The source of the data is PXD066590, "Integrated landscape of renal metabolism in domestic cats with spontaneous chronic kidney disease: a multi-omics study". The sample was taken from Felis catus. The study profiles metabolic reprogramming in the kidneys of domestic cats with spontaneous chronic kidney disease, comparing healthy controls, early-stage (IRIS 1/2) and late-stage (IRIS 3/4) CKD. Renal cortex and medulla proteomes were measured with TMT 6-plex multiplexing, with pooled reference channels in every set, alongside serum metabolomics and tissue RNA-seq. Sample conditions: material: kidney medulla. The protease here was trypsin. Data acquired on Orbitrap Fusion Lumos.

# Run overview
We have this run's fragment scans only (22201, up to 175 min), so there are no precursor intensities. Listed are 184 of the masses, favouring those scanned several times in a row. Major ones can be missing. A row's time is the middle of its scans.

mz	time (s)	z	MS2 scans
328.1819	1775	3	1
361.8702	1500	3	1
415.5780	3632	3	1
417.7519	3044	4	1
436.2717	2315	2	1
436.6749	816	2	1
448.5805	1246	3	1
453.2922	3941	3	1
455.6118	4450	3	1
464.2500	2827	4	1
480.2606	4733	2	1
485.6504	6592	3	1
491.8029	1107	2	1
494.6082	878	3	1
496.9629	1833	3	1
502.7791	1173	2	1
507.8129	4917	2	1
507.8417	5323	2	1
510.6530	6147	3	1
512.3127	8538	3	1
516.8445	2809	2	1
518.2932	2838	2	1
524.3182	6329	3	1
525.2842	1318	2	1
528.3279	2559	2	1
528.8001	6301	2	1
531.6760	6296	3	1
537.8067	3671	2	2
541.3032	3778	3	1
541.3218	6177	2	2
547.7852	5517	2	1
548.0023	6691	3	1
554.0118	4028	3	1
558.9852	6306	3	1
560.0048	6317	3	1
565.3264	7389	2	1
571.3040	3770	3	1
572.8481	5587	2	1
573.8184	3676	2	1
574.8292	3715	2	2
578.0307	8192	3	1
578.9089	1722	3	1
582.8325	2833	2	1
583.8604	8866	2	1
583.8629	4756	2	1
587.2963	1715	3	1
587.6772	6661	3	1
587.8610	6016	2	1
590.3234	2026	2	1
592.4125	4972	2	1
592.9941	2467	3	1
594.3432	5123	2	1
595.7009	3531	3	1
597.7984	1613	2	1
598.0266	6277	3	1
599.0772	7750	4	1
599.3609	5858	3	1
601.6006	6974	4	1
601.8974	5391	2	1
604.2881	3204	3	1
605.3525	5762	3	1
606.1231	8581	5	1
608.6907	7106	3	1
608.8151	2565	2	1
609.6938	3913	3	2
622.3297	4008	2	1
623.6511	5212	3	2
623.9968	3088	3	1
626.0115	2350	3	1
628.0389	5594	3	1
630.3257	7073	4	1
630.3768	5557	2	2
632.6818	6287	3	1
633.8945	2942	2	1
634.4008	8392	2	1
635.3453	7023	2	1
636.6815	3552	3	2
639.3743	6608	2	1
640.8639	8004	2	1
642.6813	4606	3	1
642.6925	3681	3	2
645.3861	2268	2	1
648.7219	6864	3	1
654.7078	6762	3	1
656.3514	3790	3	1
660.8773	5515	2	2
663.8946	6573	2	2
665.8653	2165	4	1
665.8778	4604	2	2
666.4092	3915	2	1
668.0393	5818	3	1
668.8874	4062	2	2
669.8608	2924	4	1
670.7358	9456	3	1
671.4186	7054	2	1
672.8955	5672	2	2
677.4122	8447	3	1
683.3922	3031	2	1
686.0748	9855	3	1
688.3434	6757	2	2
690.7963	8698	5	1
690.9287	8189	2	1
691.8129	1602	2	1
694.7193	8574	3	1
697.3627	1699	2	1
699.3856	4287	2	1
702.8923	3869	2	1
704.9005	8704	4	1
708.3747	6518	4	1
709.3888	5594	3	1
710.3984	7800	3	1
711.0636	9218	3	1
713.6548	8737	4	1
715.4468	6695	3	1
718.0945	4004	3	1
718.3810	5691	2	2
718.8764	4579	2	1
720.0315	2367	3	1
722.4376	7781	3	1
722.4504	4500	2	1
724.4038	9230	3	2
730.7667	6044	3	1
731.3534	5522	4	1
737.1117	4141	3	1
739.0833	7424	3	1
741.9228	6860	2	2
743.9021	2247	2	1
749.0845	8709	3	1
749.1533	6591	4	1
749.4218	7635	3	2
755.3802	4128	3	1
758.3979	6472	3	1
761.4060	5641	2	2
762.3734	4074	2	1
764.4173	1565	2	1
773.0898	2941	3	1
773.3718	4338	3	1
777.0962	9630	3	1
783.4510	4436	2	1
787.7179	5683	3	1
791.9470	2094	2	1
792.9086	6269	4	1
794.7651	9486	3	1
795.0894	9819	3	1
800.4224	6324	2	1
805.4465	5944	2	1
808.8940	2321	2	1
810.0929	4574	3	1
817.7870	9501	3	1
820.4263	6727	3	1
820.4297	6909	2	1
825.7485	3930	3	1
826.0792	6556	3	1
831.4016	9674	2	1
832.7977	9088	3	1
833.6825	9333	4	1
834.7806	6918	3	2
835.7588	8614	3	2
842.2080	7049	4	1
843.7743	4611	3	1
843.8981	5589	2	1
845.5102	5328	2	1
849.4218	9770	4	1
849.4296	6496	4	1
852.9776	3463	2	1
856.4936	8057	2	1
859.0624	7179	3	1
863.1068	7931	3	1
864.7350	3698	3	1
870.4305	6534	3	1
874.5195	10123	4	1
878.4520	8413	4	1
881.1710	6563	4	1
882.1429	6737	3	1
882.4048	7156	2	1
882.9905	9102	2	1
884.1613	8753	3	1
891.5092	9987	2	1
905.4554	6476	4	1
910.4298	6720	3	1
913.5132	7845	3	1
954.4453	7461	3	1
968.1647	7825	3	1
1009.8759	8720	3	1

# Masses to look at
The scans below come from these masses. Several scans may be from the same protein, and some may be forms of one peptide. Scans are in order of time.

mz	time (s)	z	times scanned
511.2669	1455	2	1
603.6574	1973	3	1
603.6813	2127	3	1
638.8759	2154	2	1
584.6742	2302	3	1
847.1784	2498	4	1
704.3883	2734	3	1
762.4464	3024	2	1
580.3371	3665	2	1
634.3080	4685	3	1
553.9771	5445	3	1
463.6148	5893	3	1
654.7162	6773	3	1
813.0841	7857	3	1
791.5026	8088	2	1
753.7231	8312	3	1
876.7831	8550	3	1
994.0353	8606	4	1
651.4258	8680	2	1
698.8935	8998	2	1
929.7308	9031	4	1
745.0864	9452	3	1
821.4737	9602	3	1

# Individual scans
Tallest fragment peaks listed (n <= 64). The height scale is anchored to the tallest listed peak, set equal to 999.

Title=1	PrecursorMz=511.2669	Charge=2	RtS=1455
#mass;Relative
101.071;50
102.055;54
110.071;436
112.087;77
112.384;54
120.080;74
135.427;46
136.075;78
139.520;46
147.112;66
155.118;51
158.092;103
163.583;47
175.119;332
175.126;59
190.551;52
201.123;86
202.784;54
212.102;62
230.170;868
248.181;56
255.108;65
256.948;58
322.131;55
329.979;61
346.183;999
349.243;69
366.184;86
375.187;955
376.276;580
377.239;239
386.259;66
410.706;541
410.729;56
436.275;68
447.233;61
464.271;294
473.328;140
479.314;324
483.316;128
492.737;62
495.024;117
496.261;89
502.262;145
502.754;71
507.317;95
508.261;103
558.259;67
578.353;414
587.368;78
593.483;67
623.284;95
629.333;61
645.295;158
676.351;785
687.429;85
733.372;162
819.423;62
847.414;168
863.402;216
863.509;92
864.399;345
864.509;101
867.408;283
Peak labels: 175.12 [y1], 346.18 [y3], 558.26 [y5], 645.30 [y6], 377.24 [b1], 464.27 [b2], 676.35 [b4], 733.37 [b5], 847.41 [b6], 158.09 [y1-NH3], 349.24 [a1], 436.28 [a2], 819.42 [a6], 502.26 [parent-H2O++], 502.75 [parent-NH3++], 112.09 [Imm-R-NH3], 120.08 [Imm-F], 230.17 [cleaved tag]
Ranking:
1) (+229.16)-FSPDGNR 0.90

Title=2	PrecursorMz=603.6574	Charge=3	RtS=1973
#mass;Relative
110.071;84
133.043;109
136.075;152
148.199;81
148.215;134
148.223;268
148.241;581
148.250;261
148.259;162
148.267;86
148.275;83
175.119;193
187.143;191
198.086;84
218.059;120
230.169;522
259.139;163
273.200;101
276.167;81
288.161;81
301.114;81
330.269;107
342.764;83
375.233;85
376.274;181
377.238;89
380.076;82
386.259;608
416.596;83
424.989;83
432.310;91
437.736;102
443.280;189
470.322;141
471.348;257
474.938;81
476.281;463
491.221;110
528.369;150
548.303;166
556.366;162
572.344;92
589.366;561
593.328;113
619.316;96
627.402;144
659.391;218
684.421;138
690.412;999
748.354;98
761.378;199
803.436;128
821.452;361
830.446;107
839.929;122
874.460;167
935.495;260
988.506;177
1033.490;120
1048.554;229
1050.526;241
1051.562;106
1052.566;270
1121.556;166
Peak labels: 175.12 [y1], 276.17 [y2], 375.23 [y3], 476.28 [y4], 589.37 [y5], 690.41 [y6], 821.45 [y7], 935.50 [y8], 1050.53 [y9], 1121.56 [y10], 471.35 [b2], 528.37 [b3], 874.46 [b6], 437.74 [b6++], 988.51 [b7], 259.14 [y2-NH3], 572.34 [y5-NH3], 803.44 [y7-H2O], 1033.49 [y9-NH3], 839.93 [y13-NH3++], 218.06 [GC(+57.02) internal], 301.11 [ADN internal], 133.04 [Imm-C(cam)], 230.17 [cleaved tag]
Ranking:
1) IK(+229.16)GC(+57.02)ADNMTLTVTR 0.99

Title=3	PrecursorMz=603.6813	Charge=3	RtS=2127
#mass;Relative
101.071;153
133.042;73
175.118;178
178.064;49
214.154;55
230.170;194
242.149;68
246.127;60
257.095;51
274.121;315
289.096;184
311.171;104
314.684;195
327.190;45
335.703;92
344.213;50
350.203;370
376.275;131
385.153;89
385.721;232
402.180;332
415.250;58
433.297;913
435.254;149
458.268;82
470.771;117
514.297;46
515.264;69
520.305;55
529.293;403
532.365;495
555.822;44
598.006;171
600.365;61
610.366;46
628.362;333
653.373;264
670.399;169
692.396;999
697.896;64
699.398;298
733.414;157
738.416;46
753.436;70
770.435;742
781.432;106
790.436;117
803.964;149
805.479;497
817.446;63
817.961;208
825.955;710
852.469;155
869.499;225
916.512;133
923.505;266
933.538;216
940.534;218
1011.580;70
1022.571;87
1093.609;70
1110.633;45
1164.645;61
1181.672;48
Peak labels: 175.12 [y1], 670.40 [y5], 335.70 [y5++], 435.25 [y7++], 470.77 [y8++], 520.31 [y9++], 1110.63 [y10], 555.82 [y10++], 1181.67 [y11], 697.90 [y13++], 733.41 [y14++], 344.21 [b1], 415.25 [b2], 529.29 [b3], 628.36 [b4], 699.40 [b5], 770.44 [b6], 869.50 [b7], 940.53 [b8], 1011.58 [b9], 753.44 [b13++], 817.96 [b14++], 653.37 [y5-NH3], 327.19 [y5-NH3++], 781.43 [y6-NH3], 1022.57 [y9-NH3], 1093.61 [y10-NH3], 1164.65 [y11-NH3], 852.47 [b7-NH3], 923.51 [b8-NH3], 600.37 [a4], 598.01 [parent-NH3+++], 242.15 [VAA internal], 101.07 [Imm-Q], 230.17 [cleaved tag]
Ranking:
1) (+229.16)-NANVAAVAAQPLRER 0.99

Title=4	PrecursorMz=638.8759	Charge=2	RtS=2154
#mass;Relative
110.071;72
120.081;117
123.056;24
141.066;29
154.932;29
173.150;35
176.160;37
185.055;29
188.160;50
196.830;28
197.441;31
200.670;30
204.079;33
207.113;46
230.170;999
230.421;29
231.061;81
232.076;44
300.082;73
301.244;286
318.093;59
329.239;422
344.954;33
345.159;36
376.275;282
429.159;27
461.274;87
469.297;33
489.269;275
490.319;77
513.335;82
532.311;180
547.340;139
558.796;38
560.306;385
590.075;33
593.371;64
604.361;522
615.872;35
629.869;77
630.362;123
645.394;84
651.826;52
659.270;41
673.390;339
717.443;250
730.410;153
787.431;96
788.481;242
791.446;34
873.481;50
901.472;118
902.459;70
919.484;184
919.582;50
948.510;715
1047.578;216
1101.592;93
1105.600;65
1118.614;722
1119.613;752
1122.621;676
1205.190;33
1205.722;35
Peak labels: 376.28 [y1], 490.32 [y2], 547.34 [y3], 604.36 [y4], 717.44 [y5], 788.48 [y6], 948.51 [y7], 329.24 [b1], 489.27 [b2], 560.31 [b3], 673.39 [b4], 730.41 [b5], 787.43 [b6], 901.47 [b7], 301.24 [a1], 461.27 [a2], 532.31 [a3], 645.39 [a4], 873.48 [a7], 629.87 [parent-H2O++], 630.36 [parent-NH3++], 204.08 [C(+57.02)A-CO internal], 232.08 [C(+57.02)A internal], 345.16 [C(+57.02)AL internal], 230.17 [cleaved tag]
Ranking:
1) (+229.16)-VC(+57.02)ALGGNK(+229.16) 0.99

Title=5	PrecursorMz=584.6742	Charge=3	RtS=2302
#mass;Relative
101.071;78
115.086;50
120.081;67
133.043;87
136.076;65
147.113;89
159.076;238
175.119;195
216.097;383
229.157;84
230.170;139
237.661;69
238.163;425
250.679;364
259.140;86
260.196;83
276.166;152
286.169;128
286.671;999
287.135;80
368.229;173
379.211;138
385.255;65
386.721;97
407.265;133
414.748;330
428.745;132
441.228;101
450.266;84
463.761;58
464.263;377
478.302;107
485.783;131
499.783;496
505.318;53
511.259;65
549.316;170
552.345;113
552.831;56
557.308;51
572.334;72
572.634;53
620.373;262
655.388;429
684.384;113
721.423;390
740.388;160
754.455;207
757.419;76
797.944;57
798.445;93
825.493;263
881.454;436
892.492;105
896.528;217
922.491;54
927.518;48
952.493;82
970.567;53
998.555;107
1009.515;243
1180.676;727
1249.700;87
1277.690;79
Peak labels: 175.12 [y1], 385.26 [y3], 655.39 [y6], 754.46 [y7], 825.49 [y8], 896.53 [y9], 1180.68 [y12], 229.16 [b2++], 572.33 [b3], 286.67 [b3++], 757.42 [b5], 379.21 [b5++], 428.75 [b6++], 927.52 [b7], 464.26 [b7++], 998.56 [b8], 499.78 [b8++], 549.32 [b9++], 684.38 [b12++], 368.23 [y3-NH3], 740.39 [b5-NH3], 970.57 [a8], 101.07 [Imm-Q], 230.17 [cleaved tag]
Ranking:
1) (+229.16)-ARN(+0.98)ANVAAVAAQPLR 0.99

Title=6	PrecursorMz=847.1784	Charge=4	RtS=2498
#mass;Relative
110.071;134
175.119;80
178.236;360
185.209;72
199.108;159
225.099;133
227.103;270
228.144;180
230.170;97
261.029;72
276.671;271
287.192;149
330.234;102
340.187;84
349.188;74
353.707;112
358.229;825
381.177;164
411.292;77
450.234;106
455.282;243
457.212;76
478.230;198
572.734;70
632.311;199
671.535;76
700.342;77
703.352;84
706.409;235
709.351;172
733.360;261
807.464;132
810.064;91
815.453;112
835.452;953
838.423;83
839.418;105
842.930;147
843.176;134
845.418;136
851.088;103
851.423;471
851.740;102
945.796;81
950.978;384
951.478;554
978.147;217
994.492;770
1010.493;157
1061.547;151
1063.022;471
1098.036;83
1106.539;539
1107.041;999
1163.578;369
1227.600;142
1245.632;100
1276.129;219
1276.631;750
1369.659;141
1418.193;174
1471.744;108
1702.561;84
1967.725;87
Peak labels: 175.12 [y1], 632.31 [y8], 733.36 [y9], 1471.74 [y16], 950.98 [y20++], 994.49 [y21++], 1063.02 [y22++], 1106.54 [y23++], 1227.60 [y25++], 1276.13 [y26++], 851.09 [y26+++], 287.19 [b1], 358.23 [b2], 455.28 [b3], 706.41 [b6], 835.45 [b7], 1061.55 [b9], 228.14 [y2-H2O], 1098.04 [y23-NH3++], 330.23 [a2], 842.93 [parent-NH3++++], 199.11 [EP-CO internal], 225.10 [SH internal], 227.10 [EP internal], 340.19 [PEL internal], 349.19 [PPPG internal], 381.18 [PPGE internal], 478.23 [PPPGE internal], 110.07 [Imm-H], 230.17 [cleaved tag], 843.18 [parent-NH3++++ iso1], 951.48 [y20++ iso1], 1107.04 [y23++ iso1]
Ranking:
1) (+229.16)-GAPPPGEPELSHSGSERPEQTGLLTGGASGGAR 0.99

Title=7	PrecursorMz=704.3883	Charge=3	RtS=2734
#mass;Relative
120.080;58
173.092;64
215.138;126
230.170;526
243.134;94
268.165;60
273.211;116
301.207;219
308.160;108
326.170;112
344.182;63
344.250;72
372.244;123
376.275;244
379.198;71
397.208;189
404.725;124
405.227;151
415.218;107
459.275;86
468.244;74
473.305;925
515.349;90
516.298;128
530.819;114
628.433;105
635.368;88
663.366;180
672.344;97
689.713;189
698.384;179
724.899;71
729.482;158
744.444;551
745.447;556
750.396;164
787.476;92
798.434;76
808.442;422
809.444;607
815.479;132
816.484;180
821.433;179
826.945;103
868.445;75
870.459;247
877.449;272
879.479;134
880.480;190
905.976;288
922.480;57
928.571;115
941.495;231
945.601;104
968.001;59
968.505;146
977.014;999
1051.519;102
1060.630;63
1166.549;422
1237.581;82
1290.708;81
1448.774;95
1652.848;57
Peak labels: 376.28 [y1], 945.60 [y6], 473.31 [y6++], 1060.63 [y7], 530.82 [y7++], 1290.71 [y9], 1448.77 [y11], 724.90 [y11++], 798.43 [y12++], 826.95 [y13++], 870.46 [y14++], 905.98 [y15++], 301.21 [b1], 372.24 [b2], 459.28 [b3], 516.30 [b4], 663.37 [b5], 750.40 [b6], 821.43 [b7], 922.48 [b8], 1051.52 [b9], 1166.55 [b10], 1237.58 [b11], 868.45 [b15++], 515.35 [y2-NH3], 628.43 [y3-NH3], 729.48 [y4-NH3], 928.57 [y6-NH3], 273.21 [a1], 344.25 [a2], 635.37 [a5], 698.38 [parent-H2O+++], 173.09 [AT internal], 215.14 [TL internal], 120.08 [Imm-F], 230.17 [cleaved tag]
Ranking:
1) (+229.16)-AASGFSATEDAQTLRK(+229.16) 0.99

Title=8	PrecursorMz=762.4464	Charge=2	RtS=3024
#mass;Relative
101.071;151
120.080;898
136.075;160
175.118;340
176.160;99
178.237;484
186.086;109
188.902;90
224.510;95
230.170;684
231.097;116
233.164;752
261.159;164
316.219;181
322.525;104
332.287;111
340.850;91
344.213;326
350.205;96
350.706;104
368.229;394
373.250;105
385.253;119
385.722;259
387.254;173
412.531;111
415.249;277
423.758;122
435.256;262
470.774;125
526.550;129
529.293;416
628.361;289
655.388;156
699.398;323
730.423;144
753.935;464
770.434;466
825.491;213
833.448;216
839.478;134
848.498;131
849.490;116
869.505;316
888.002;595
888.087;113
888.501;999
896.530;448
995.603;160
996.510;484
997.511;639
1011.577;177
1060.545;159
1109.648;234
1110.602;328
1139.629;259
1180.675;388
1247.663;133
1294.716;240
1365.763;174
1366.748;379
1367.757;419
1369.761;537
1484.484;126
Against scan 3, the neutral mass is about 285.14 Da lighter. The peaks in common include scan 3's b2, b3, b4, b5, b6, b7, b9 and y1. Shifted by that mass: scan 3's y5 to 385.25 (y3 here), y10 to 825.49 (y8 here), y11 to 896.53 (y9 here).
Peak labels: 175.12 [y1], 385.25 [y3], 655.39 [y6], 825.49 [y8], 896.53 [y9], 995.60 [y10], 1109.65 [y11], 1180.68 [y12], 344.21 [b1], 415.25 [b2], 529.29 [b3], 628.36 [b4], 699.40 [b5], 770.43 [b6], 869.51 [b7], 1011.58 [b9], 1139.63 [b10], 368.23 [y3-NH3], 316.22 [a1], 387.25 [a2], 753.94 [parent-NH3++], 101.07 [Imm-Q], 230.17 [cleaved tag]
Ranking:
1) (+229.16)-NANVAAVAAQPLR 0.99

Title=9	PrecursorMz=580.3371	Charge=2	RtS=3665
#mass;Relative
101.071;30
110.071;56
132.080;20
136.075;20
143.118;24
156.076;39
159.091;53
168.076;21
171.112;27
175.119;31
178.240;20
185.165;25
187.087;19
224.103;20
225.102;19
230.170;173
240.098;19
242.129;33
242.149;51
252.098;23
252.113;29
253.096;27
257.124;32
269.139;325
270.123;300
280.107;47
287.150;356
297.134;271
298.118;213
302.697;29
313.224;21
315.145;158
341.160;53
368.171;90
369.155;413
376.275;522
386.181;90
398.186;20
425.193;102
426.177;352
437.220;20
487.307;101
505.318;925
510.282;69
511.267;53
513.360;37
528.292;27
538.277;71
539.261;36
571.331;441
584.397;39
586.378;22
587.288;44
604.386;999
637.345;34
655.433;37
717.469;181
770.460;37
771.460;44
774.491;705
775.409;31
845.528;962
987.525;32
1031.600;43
Peak labels: 376.28 [y1], 505.32 [y2], 604.39 [y3], 717.47 [y4], 774.49 [y5], 845.53 [y6], 1031.60 [y7], 315.15 [b2], 386.18 [b3], 487.31 [y2-H2O], 586.38 [y3-H2O], 297.13 [b2-H2O], 298.12 [b2-NH3], 368.17 [b3-H2O], 369.16 [b3-NH3], 425.19 [b4-H2O], 426.18 [b4-NH3], 538.28 [b5-H2O], 539.26 [b5-NH3], 637.35 [b6-H2O], 101.07 [a1], 287.15 [a2], 571.33 [parent-H2O++], 143.12 [GL-CO internal], 171.11 [GL internal], 242.15 [AGL internal], 159.09 [Imm-W], 230.17 [cleaved tag]
Ranking:
1) QWAGLVEK(+229.16) 0.99

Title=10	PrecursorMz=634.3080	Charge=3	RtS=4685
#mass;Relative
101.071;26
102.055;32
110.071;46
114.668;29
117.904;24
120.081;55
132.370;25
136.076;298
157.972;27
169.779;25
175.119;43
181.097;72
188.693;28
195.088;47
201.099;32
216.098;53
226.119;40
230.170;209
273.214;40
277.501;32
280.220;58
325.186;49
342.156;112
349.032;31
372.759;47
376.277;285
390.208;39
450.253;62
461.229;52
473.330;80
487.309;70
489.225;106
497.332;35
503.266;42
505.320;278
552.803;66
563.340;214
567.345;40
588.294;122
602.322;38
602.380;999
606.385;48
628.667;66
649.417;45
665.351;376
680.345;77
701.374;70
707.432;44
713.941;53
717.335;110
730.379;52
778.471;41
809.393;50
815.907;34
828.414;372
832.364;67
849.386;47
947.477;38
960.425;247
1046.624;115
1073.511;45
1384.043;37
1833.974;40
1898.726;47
Peak labels: 376.28 [y1], 505.32 [y2], 665.35 [y3], 828.41 [y4], 195.09 [b2], 342.16 [b3], 489.23 [b4], 588.29 [b5], 717.34 [b6], 832.36 [b7], 960.43 [b8], 1073.51 [b9], 487.31 [y2-H2O], 461.23 [a4], 101.07 [Imm-Q], 102.06 [Imm-E], 110.07 [Imm-H], 120.08 [Imm-F], 136.08 [Imm-Y], 230.17 [cleaved tag]
Ranking:
1) GHFFVEDQIYC(+57.02)EK(+229.16) 0.99

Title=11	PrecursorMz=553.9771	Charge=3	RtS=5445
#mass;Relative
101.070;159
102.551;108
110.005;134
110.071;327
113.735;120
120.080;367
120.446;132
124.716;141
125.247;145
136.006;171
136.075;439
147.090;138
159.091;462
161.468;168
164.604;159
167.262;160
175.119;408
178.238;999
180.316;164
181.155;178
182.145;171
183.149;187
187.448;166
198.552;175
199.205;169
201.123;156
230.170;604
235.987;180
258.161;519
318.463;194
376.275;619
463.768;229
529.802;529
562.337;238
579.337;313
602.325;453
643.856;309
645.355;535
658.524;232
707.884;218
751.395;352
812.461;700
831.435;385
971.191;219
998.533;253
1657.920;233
Peak labels: 175.12 [y1], 602.33 [y5], 812.46 [y7], 998.53 [y8], 258.16 [b2++], 529.80 [b6++], 579.34 [b7++], 643.86 [b8++], 707.88 [b9++], 645.36 [b3-NH3], 831.44 [b4-NH3], 101.07 [Imm-Q], 120.08 [Imm-F], 159.09 [Imm-W], 230.17 [cleaved tag]
Ranking:
1) (+229.16)-ERFWPLVEQAR 0.99

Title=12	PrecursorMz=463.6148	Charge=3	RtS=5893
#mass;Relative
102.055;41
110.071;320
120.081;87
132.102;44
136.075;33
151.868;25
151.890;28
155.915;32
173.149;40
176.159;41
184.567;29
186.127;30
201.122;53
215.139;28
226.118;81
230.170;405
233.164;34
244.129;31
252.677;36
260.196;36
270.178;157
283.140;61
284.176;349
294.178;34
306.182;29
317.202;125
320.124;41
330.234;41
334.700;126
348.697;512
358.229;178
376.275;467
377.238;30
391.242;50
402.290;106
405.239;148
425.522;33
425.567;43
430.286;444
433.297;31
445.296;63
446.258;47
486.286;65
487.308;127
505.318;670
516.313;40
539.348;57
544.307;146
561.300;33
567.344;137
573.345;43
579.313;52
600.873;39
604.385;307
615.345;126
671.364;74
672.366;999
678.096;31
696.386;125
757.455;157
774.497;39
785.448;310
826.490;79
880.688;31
Relative to scan 9, this peptide measures about 229.16 Da heavier. Shared peaks include that scan's y1, y2, y3 and y5. Moved by the same mass: that scan's b2 to 544.31, b3 to 615.35.
Peak labels: 376.28 [y1], 505.32 [y2], 604.39 [y3], 774.50 [y5], 358.23 [b1], 544.31 [b2], 615.35 [b3], 672.37 [b4], 785.45 [b5], 487.31 [y2-H2O], 330.23 [a1], 757.46 [a5], 270.18 [GLV internal], 102.06 [Imm-E], 230.17 [cleaved tag]
Ranking:
1) (+229.16)-QWAGLVEK(+229.16) 0.99

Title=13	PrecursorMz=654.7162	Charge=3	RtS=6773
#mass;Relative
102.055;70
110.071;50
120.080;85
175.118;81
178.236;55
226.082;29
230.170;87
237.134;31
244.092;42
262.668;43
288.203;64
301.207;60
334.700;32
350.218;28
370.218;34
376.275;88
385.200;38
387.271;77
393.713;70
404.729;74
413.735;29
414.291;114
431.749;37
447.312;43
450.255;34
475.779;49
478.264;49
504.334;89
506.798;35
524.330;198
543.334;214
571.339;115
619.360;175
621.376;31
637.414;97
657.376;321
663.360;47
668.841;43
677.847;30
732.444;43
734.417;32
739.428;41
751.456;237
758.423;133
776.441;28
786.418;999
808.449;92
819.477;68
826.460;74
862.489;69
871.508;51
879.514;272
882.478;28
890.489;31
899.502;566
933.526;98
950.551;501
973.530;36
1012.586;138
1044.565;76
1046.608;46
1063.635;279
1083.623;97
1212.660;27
Peak labels: 175.12 [y1], 288.20 [y2], 387.27 [y3], 524.33 [y4], 262.67 [y4++], 637.41 [y5], 751.46 [y6], 879.51 [y7], 950.55 [y8], 475.78 [y8++], 1063.64 [y9], 301.21 [b1], 414.29 [b2], 543.33 [b3], 657.38 [b4], 786.42 [b5], 899.50 [b6], 1012.59 [b7], 1083.62 [b8], 862.49 [y7-NH3], 431.75 [y7-NH3++], 933.53 [y8-NH3], 1046.61 [y9-NH3], 882.48 [b6-NH3], 758.42 [a5], 871.51 [a6], 226.08 [EN-H2O internal], 237.13 [HV internal], 244.09 [EN internal], 350.22 [IHV internal], 102.06 [Imm-E], 110.07 [Imm-H], 230.17 [cleaved tag]
Ranking:
1) (+229.16)-AIENELLAQNIHVIR 0.99

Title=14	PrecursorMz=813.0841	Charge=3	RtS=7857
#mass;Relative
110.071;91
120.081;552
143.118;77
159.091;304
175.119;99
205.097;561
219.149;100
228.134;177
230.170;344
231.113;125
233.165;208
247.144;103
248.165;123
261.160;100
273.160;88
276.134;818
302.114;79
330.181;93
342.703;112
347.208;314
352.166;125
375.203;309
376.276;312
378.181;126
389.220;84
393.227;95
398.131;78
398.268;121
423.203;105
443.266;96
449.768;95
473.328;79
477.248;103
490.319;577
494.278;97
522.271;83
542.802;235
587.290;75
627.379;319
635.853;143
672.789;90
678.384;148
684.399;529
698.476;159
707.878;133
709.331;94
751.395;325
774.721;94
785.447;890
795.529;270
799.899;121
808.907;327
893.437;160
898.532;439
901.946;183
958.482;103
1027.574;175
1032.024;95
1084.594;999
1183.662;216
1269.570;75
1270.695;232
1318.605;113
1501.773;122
Peak labels: 376.28 [y1], 490.32 [y2], 627.38 [y3], 684.40 [y4], 342.70 [y4++], 785.45 [y5], 393.23 [y5++], 898.53 [y6], 449.77 [y6++], 1027.57 [y7], 1084.59 [y8], 542.80 [y8++], 1183.66 [y9], 1270.70 [y10], 635.85 [y10++], 707.88 [y12++], 1501.77 [y13], 751.40 [y13++], 808.91 [y14++], 901.95 [y15++], 958.48 [y16++], 1032.02 [y17++], 205.10 [b2], 276.13 [b3], 375.20 [b4], 522.27 [b5], 799.90 [y14-H2O++], 893.44 [y15-NH3++], 347.21 [a4], 494.28 [a5], 219.15 [VF-CO internal], 228.13 [GAV internal], 233.17 [FL-CO internal], 247.14 [VF internal], 261.16 [FL internal], 302.11 [WD internal], 110.07 [Imm-H], 120.08 [Imm-F], 159.09 [Imm-W], 230.17 [cleaved tag]
Ranking:
1) FGAVFLWDSGSSVGEITGHNK(+229.16) 0.99

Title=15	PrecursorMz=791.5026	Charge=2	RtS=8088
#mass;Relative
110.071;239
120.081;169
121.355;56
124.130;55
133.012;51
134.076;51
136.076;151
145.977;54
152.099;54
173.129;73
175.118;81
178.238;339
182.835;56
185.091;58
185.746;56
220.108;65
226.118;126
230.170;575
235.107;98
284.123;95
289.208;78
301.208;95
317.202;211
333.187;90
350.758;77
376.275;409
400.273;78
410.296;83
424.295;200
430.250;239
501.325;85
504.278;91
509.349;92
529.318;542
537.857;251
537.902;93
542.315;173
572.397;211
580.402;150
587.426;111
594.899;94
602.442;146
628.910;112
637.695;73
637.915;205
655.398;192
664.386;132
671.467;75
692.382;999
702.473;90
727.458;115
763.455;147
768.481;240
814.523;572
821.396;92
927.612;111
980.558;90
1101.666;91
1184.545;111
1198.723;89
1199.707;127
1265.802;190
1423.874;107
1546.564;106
Peak labels: 376.28 [y1], 602.44 [y3], 814.52 [y5], 927.61 [y6], 1265.80 [y9], 317.20 [b1], 542.32 [b3], 655.40 [b4], 768.48 [b5], 980.56 [b7], 289.21 [a1], 230.17 [cleaved tag]
Ranking:
1) (+229.16)-SPQILPDILK(+229.16) 0.99

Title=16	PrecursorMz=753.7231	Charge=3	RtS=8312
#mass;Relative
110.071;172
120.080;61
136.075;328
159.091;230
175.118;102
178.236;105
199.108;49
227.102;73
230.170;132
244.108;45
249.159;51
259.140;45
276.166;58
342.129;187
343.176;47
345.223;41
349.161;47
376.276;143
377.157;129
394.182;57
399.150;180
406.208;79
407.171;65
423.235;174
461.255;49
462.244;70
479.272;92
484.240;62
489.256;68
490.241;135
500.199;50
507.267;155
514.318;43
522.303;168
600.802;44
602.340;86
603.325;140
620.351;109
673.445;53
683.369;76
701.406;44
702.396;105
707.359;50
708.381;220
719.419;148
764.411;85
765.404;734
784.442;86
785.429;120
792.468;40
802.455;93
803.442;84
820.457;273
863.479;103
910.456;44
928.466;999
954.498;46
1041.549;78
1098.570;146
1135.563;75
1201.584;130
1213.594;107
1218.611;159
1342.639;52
Peak labels: 175.12 [y1], 276.17 [y2], 423.24 [y3], 522.30 [y4], 708.38 [y5], 765.40 [y6], 928.47 [y7], 1041.55 [y8], 1098.57 [y9], 1213.59 [y10], 1342.64 [y11], 394.18 [b4], 507.27 [b5], 620.35 [b6], 719.42 [b7], 1218.61 [b12], 259.14 [y2-NH3], 406.21 [y3-NH3], 910.46 [y7-H2O], 377.16 [b4-NH3], 489.26 [b5-H2O], 490.24 [b5-NH3], 602.34 [b6-H2O], 603.33 [b6-NH3], 701.41 [b7-H2O], 702.40 [b7-NH3], 802.46 [b8-H2O], 803.44 [b8-NH3], 1201.58 [b12-NH3], 600.80 [b12-H2O++], 479.27 [a5], 199.11 [TP internal], 227.10 [PE internal], 244.11 [GW internal], 342.13 [PED internal], 343.18 [GWV internal], 399.15 [PEDG internal], 407.17 [YGW internal], 110.07 [Imm-H], 120.08 [Imm-F], 136.08 [Imm-Y], 159.09 [Imm-W]
Ranking:
1) QGAHIIVTPEDGIYGWVFTR 0.99

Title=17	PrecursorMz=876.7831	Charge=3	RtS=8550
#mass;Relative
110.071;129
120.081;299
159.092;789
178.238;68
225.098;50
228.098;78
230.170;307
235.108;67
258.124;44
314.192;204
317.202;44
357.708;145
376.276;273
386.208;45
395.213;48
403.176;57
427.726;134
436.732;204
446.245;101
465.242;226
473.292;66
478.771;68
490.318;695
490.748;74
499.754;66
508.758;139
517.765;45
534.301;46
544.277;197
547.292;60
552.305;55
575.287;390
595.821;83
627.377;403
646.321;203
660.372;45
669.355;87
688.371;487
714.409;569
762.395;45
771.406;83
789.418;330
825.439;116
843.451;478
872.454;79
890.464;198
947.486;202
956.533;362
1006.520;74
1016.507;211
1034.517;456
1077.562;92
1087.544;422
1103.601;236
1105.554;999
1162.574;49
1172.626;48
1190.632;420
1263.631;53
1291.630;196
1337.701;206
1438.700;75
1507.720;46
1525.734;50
Peak labels: 376.28 [y1], 490.32 [y2], 627.38 [y3], 314.19 [y3++], 714.41 [y4], 357.71 [y4++], 843.45 [y5], 956.53 [y6], 478.77 [y6++], 1103.60 [y7], 552.31 [y7++], 1190.63 [y8], 595.82 [y8++], 1337.70 [y9], 669.36 [y9++], 762.40 [y10++], 317.20 [b1], 446.25 [b2], 575.29 [b3], 688.37 [b4], 789.42 [b5], 890.46 [b6], 947.49 [b7], 1034.52 [b8], 1105.55 [b9], 1291.63 [b10], 1438.70 [b11], 1525.73 [b12], 473.29 [y2-NH3], 825.44 [y5-H2O], 1172.63 [y8-H2O], 771.41 [b5-H2O], 872.45 [b6-H2O], 1016.51 [b8-H2O], 1087.54 [b9-H2O], 1507.72 [b12-H2O], 547.29 [a3], 660.37 [a4], 1006.52 [a8], 1077.56 [a9], 225.10 [SH internal], 235.11 [FS internal], 258.12 [AW internal], 110.07 [Imm-H], 120.08 [Imm-F], 159.09 [Imm-W], 230.17 [cleaved tag]
Ranking:
1) (+229.16)-SEEITTGSAWFSFLESHNK(+229.16) 0.99

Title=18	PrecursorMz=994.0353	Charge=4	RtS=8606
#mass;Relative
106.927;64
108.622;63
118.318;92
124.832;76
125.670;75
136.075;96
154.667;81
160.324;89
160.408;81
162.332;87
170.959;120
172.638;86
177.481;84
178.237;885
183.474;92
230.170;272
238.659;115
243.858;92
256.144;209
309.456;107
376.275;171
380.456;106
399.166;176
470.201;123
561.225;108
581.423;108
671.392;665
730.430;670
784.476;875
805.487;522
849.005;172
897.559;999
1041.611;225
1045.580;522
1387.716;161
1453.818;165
Peak labels: nothing assigned
Ranking: no reliable match

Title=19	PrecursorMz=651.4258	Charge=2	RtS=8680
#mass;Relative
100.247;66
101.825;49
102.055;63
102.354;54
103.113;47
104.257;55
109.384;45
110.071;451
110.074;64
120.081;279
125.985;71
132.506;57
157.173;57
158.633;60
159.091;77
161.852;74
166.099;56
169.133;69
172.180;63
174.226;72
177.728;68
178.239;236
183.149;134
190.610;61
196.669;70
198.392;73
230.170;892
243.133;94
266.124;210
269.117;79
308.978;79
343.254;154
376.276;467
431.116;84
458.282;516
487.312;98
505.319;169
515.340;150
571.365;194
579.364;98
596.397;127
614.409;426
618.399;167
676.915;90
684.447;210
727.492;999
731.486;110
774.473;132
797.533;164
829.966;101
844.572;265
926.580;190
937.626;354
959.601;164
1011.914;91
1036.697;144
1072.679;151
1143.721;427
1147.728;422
Peak labels: 376.28 [y1], 505.32 [y2], 618.40 [y3], 731.49 [y4], 844.57 [y5], 959.60 [y6], 343.25 [b1], 458.28 [b2], 571.37 [b3], 684.45 [b4], 797.53 [b5], 926.58 [b6], 487.31 [y2-H2O], 102.06 [Imm-E], 230.17 [cleaved tag]
Ranking:
1) (+229.16)-LDLLLEK(+229.16) 0.95

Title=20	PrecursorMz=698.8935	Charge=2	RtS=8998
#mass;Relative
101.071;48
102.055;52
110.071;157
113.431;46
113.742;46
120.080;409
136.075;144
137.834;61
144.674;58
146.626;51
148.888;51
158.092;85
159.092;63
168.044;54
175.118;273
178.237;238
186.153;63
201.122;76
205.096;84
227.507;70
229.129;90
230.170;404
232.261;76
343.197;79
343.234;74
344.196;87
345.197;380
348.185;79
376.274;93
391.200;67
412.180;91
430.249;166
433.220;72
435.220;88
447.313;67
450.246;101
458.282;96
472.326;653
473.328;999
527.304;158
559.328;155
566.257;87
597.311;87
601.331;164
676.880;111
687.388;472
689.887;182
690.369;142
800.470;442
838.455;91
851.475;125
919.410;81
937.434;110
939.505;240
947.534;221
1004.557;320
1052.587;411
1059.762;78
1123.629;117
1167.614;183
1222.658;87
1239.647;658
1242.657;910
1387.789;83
Peak labels: 175.12 [y1], 450.25 [y4], 597.31 [y5], 838.46 [y7], 939.51 [y8], 1052.59 [y9], 345.20 [b1], 458.28 [b2], 559.33 [b3], 687.39 [b4], 800.47 [b5], 947.53 [b6], 1004.56 [b7], 1222.66 [b9], 158.09 [y1-NH3], 229.13 [y2-NH3], 433.22 [y4-NH3], 689.89 [parent-H2O++], 690.37 [parent-NH3++], 343.20 [LTQ internal], 101.07 [Imm-Q], 120.08 [Imm-F], 230.17 [cleaved tag]
Ranking:
1) (+229.16)-DLTQLFGFAR 0.99

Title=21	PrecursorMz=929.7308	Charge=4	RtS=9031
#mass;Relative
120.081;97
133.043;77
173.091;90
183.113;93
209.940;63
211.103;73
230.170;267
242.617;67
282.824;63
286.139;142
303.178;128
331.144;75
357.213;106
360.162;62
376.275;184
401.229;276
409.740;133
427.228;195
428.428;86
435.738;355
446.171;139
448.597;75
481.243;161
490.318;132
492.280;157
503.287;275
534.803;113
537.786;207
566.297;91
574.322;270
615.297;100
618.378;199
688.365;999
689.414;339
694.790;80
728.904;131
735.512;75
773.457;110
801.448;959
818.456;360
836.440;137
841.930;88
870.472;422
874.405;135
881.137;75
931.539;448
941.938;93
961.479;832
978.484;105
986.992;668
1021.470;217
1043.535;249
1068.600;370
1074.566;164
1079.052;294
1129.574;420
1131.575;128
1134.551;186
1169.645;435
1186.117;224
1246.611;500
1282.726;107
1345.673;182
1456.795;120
Peak labels: 376.28 [y1], 490.32 [y2], 618.38 [y3], 689.41 [y4], 818.46 [y5], 931.54 [y6], 1068.60 [y7], 534.80 [y7++], 1169.65 [y8], 1282.73 [y9], 1456.80 [y11], 728.90 [y11++], 836.44 [y13++], 986.99 [y16++], 1043.54 [y17++], 1079.05 [y18++], 1129.57 [y19++], 1186.12 [y20++], 503.29 [b3], 574.32 [b4], 688.37 [b5], 801.45 [b6], 961.48 [b7], 1074.57 [b8], 1131.58 [b9], 1246.61 [b10], 1345.67 [b11], 978.48 [y16-NH3++], 773.46 [a6], 173.09 [TA internal], 286.14 [IGD internal], 331.14 [C(+57.02)IG internal], 446.17 [C(+57.02)IGD internal], 481.24 [THLE internal], 133.04 [Imm-C(cam)], 230.17 [cleaved tag]
Ranking:
1) (+229.16)-AAMANLC(+57.02)IGDVITAIDGENTSSLTHLEAQNK(+229.16) 0.99

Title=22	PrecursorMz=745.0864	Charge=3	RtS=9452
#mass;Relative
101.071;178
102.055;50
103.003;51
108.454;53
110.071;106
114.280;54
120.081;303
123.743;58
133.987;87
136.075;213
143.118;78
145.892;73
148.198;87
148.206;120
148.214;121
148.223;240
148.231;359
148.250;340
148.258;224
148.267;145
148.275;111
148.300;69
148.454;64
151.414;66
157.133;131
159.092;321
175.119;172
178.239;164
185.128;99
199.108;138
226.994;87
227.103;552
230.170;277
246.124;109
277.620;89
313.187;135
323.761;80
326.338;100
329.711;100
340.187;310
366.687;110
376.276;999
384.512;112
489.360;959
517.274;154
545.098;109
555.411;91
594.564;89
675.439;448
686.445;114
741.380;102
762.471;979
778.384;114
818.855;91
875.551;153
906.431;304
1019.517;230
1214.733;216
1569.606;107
Peak labels: 376.28 [y1], 489.36 [y2], 675.44 [y3], 762.47 [y4], 875.55 [y5], 1214.73 [y8], 185.13 [b2], 313.19 [b3], 906.43 [b9], 1019.52 [b10], 329.71 [y3-NH3++], 157.13 [a2], 199.11 [PE-CO internal], 227.10 [PE internal], 340.19 [IPE internal], 101.07 [Imm-Q], 102.06 [Imm-E], 136.08 [Imm-Y], 159.09 [Imm-W], 230.17 [cleaved tag]
Ranking:
1) ALQYSQSAGIPELLSWLK(+229.16) 0.99

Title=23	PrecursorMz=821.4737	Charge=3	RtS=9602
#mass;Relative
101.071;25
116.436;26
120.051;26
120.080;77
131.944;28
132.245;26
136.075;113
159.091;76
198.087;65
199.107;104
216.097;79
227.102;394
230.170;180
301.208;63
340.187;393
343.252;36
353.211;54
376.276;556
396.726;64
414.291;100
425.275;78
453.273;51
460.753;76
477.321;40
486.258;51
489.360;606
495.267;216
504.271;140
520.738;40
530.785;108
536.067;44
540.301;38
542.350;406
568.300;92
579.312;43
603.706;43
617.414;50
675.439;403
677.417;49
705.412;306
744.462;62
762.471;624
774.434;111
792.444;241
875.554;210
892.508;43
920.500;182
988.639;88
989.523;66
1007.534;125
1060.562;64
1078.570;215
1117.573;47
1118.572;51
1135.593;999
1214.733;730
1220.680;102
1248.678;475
Against scan 22, this peptide measures about 229.16 Da heavier. Shared peaks include scan 22's y1, y2, y3, y4, y5 and y8. Moved by the same mass: scan 22's b2 to 414.29, b3 to 542.35, b9 to 1135.59, b10 to 1248.68.
Peak labels: 376.28 [y1], 489.36 [y2], 675.44 [y3], 762.47 [y4], 875.55 [y5], 988.64 [y6], 1214.73 [y8], 301.21 [b1], 414.29 [b2], 542.35 [b3], 705.41 [b4], 792.44 [b5], 920.50 [b6], 1007.53 [b7], 1078.57 [b8], 1135.59 [b9], 1248.68 [b10], 744.46 [y4-H2O], 774.43 [b5-H2O], 989.52 [b7-H2O], 1060.56 [b8-H2O], 1117.57 [b9-H2O], 1118.57 [b9-NH3], 677.42 [a4], 892.51 [a6], 1220.68 [a10], 198.09 [SQ-H2O internal], 199.11 [PE-CO internal], 216.10 [SQ internal], 227.10 [PE internal], 340.19 [IPE internal], 453.27 [IPEL internal], 540.30 [PELLS internal], 101.07 [Imm-Q], 136.08 [Imm-Y], 159.09 [Imm-W], 230.17 [cleaved tag]
Ranking:
1) (+229.16)-ALQYSQSAGIPELLSWLK(+229.16) 0.99

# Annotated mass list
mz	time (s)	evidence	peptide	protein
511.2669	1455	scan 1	(+229.16)-FSPDGNR	WDR1
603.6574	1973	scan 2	IK(+229.16)GC(+57.02)ADNMTLTVTR	PDLIM1
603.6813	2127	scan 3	(+229.16)-NANVAAVAAQPLRER	NOP53
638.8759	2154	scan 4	(+229.16)-VC(+57.02)ALGGNK(+229.16)	WDR1
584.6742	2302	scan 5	(+229.16)-ARN(+0.98)ANVAAVAAQPLR	NOP53
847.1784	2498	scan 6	(+229.16)-GAPPPGEPELSHSGSERPEQTGLLTGGASGGAR	BCAM
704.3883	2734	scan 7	(+229.16)-AASGFSATEDAQTLRK(+229.16)	ANXA5
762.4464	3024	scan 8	(+229.16)-NANVAAVAAQPLR	NOP53
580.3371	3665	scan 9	QWAGLVEK(+229.16)	NOP53
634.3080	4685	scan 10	GHFFVEDQIYC(+57.02)EK(+229.16)	PDLIM1
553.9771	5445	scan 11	(+229.16)-ERFWPLVEQAR	NOP53
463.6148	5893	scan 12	(+229.16)-QWAGLVEK(+229.16)	NOP53
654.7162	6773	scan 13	(+229.16)-AIENELLAQNIHVIR	GSS
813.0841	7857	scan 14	FGAVFLWDSGSSVGEITGHNK(+229.16)	WDR1
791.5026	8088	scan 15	(+229.16)-SPQILPDILK(+229.16)	CBS
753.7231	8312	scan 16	QGAHIIVTPEDGIYGWVFTR	VNN1
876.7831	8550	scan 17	(+229.16)-SEEITTGSAWFSFLESHNK(+229.16)	PEA15
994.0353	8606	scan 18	unlabelled	-
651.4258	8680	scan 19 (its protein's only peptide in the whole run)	(+229.16)-LDLLLEK(+229.16)	CDK5RAP3 (rests on one peptide)
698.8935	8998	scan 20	(+229.16)-DLTQLFGFAR	DPP7
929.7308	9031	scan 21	(+229.16)-AAMANLC(+57.02)IGDVITAIDGENTSSLTHLEAQNK(+229.16)	PDLIM1
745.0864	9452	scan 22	ALQYSQSAGIPELLSWLK(+229.16)	AADAT
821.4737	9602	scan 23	(+229.16)-ALQYSQSAGIPELLSWLK(+229.16)	AADAT

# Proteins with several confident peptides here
- Scans 1, 4 and 14: 3 peptides of WD repeat domain 1 (WDR1, A0ABI7ZXA9). These scans cover residues 127-147, 197-203 and 224-231 of its 606 residues.
- Scans 2, 10 and 21: 3 peptides of PDZ and LIM domain 1 (PDLIM1, A0ABI7XWP8). These scans cover residues 73-117 and 331-343 of its 363 residues.
- Scans 3, 5, 8, 9, 11 and 12: 5 peptides of Apolipoprotein E (NOP53, A0ABI7Y791). These scans cover residues 184-211 and 269-276 of its 293 residues.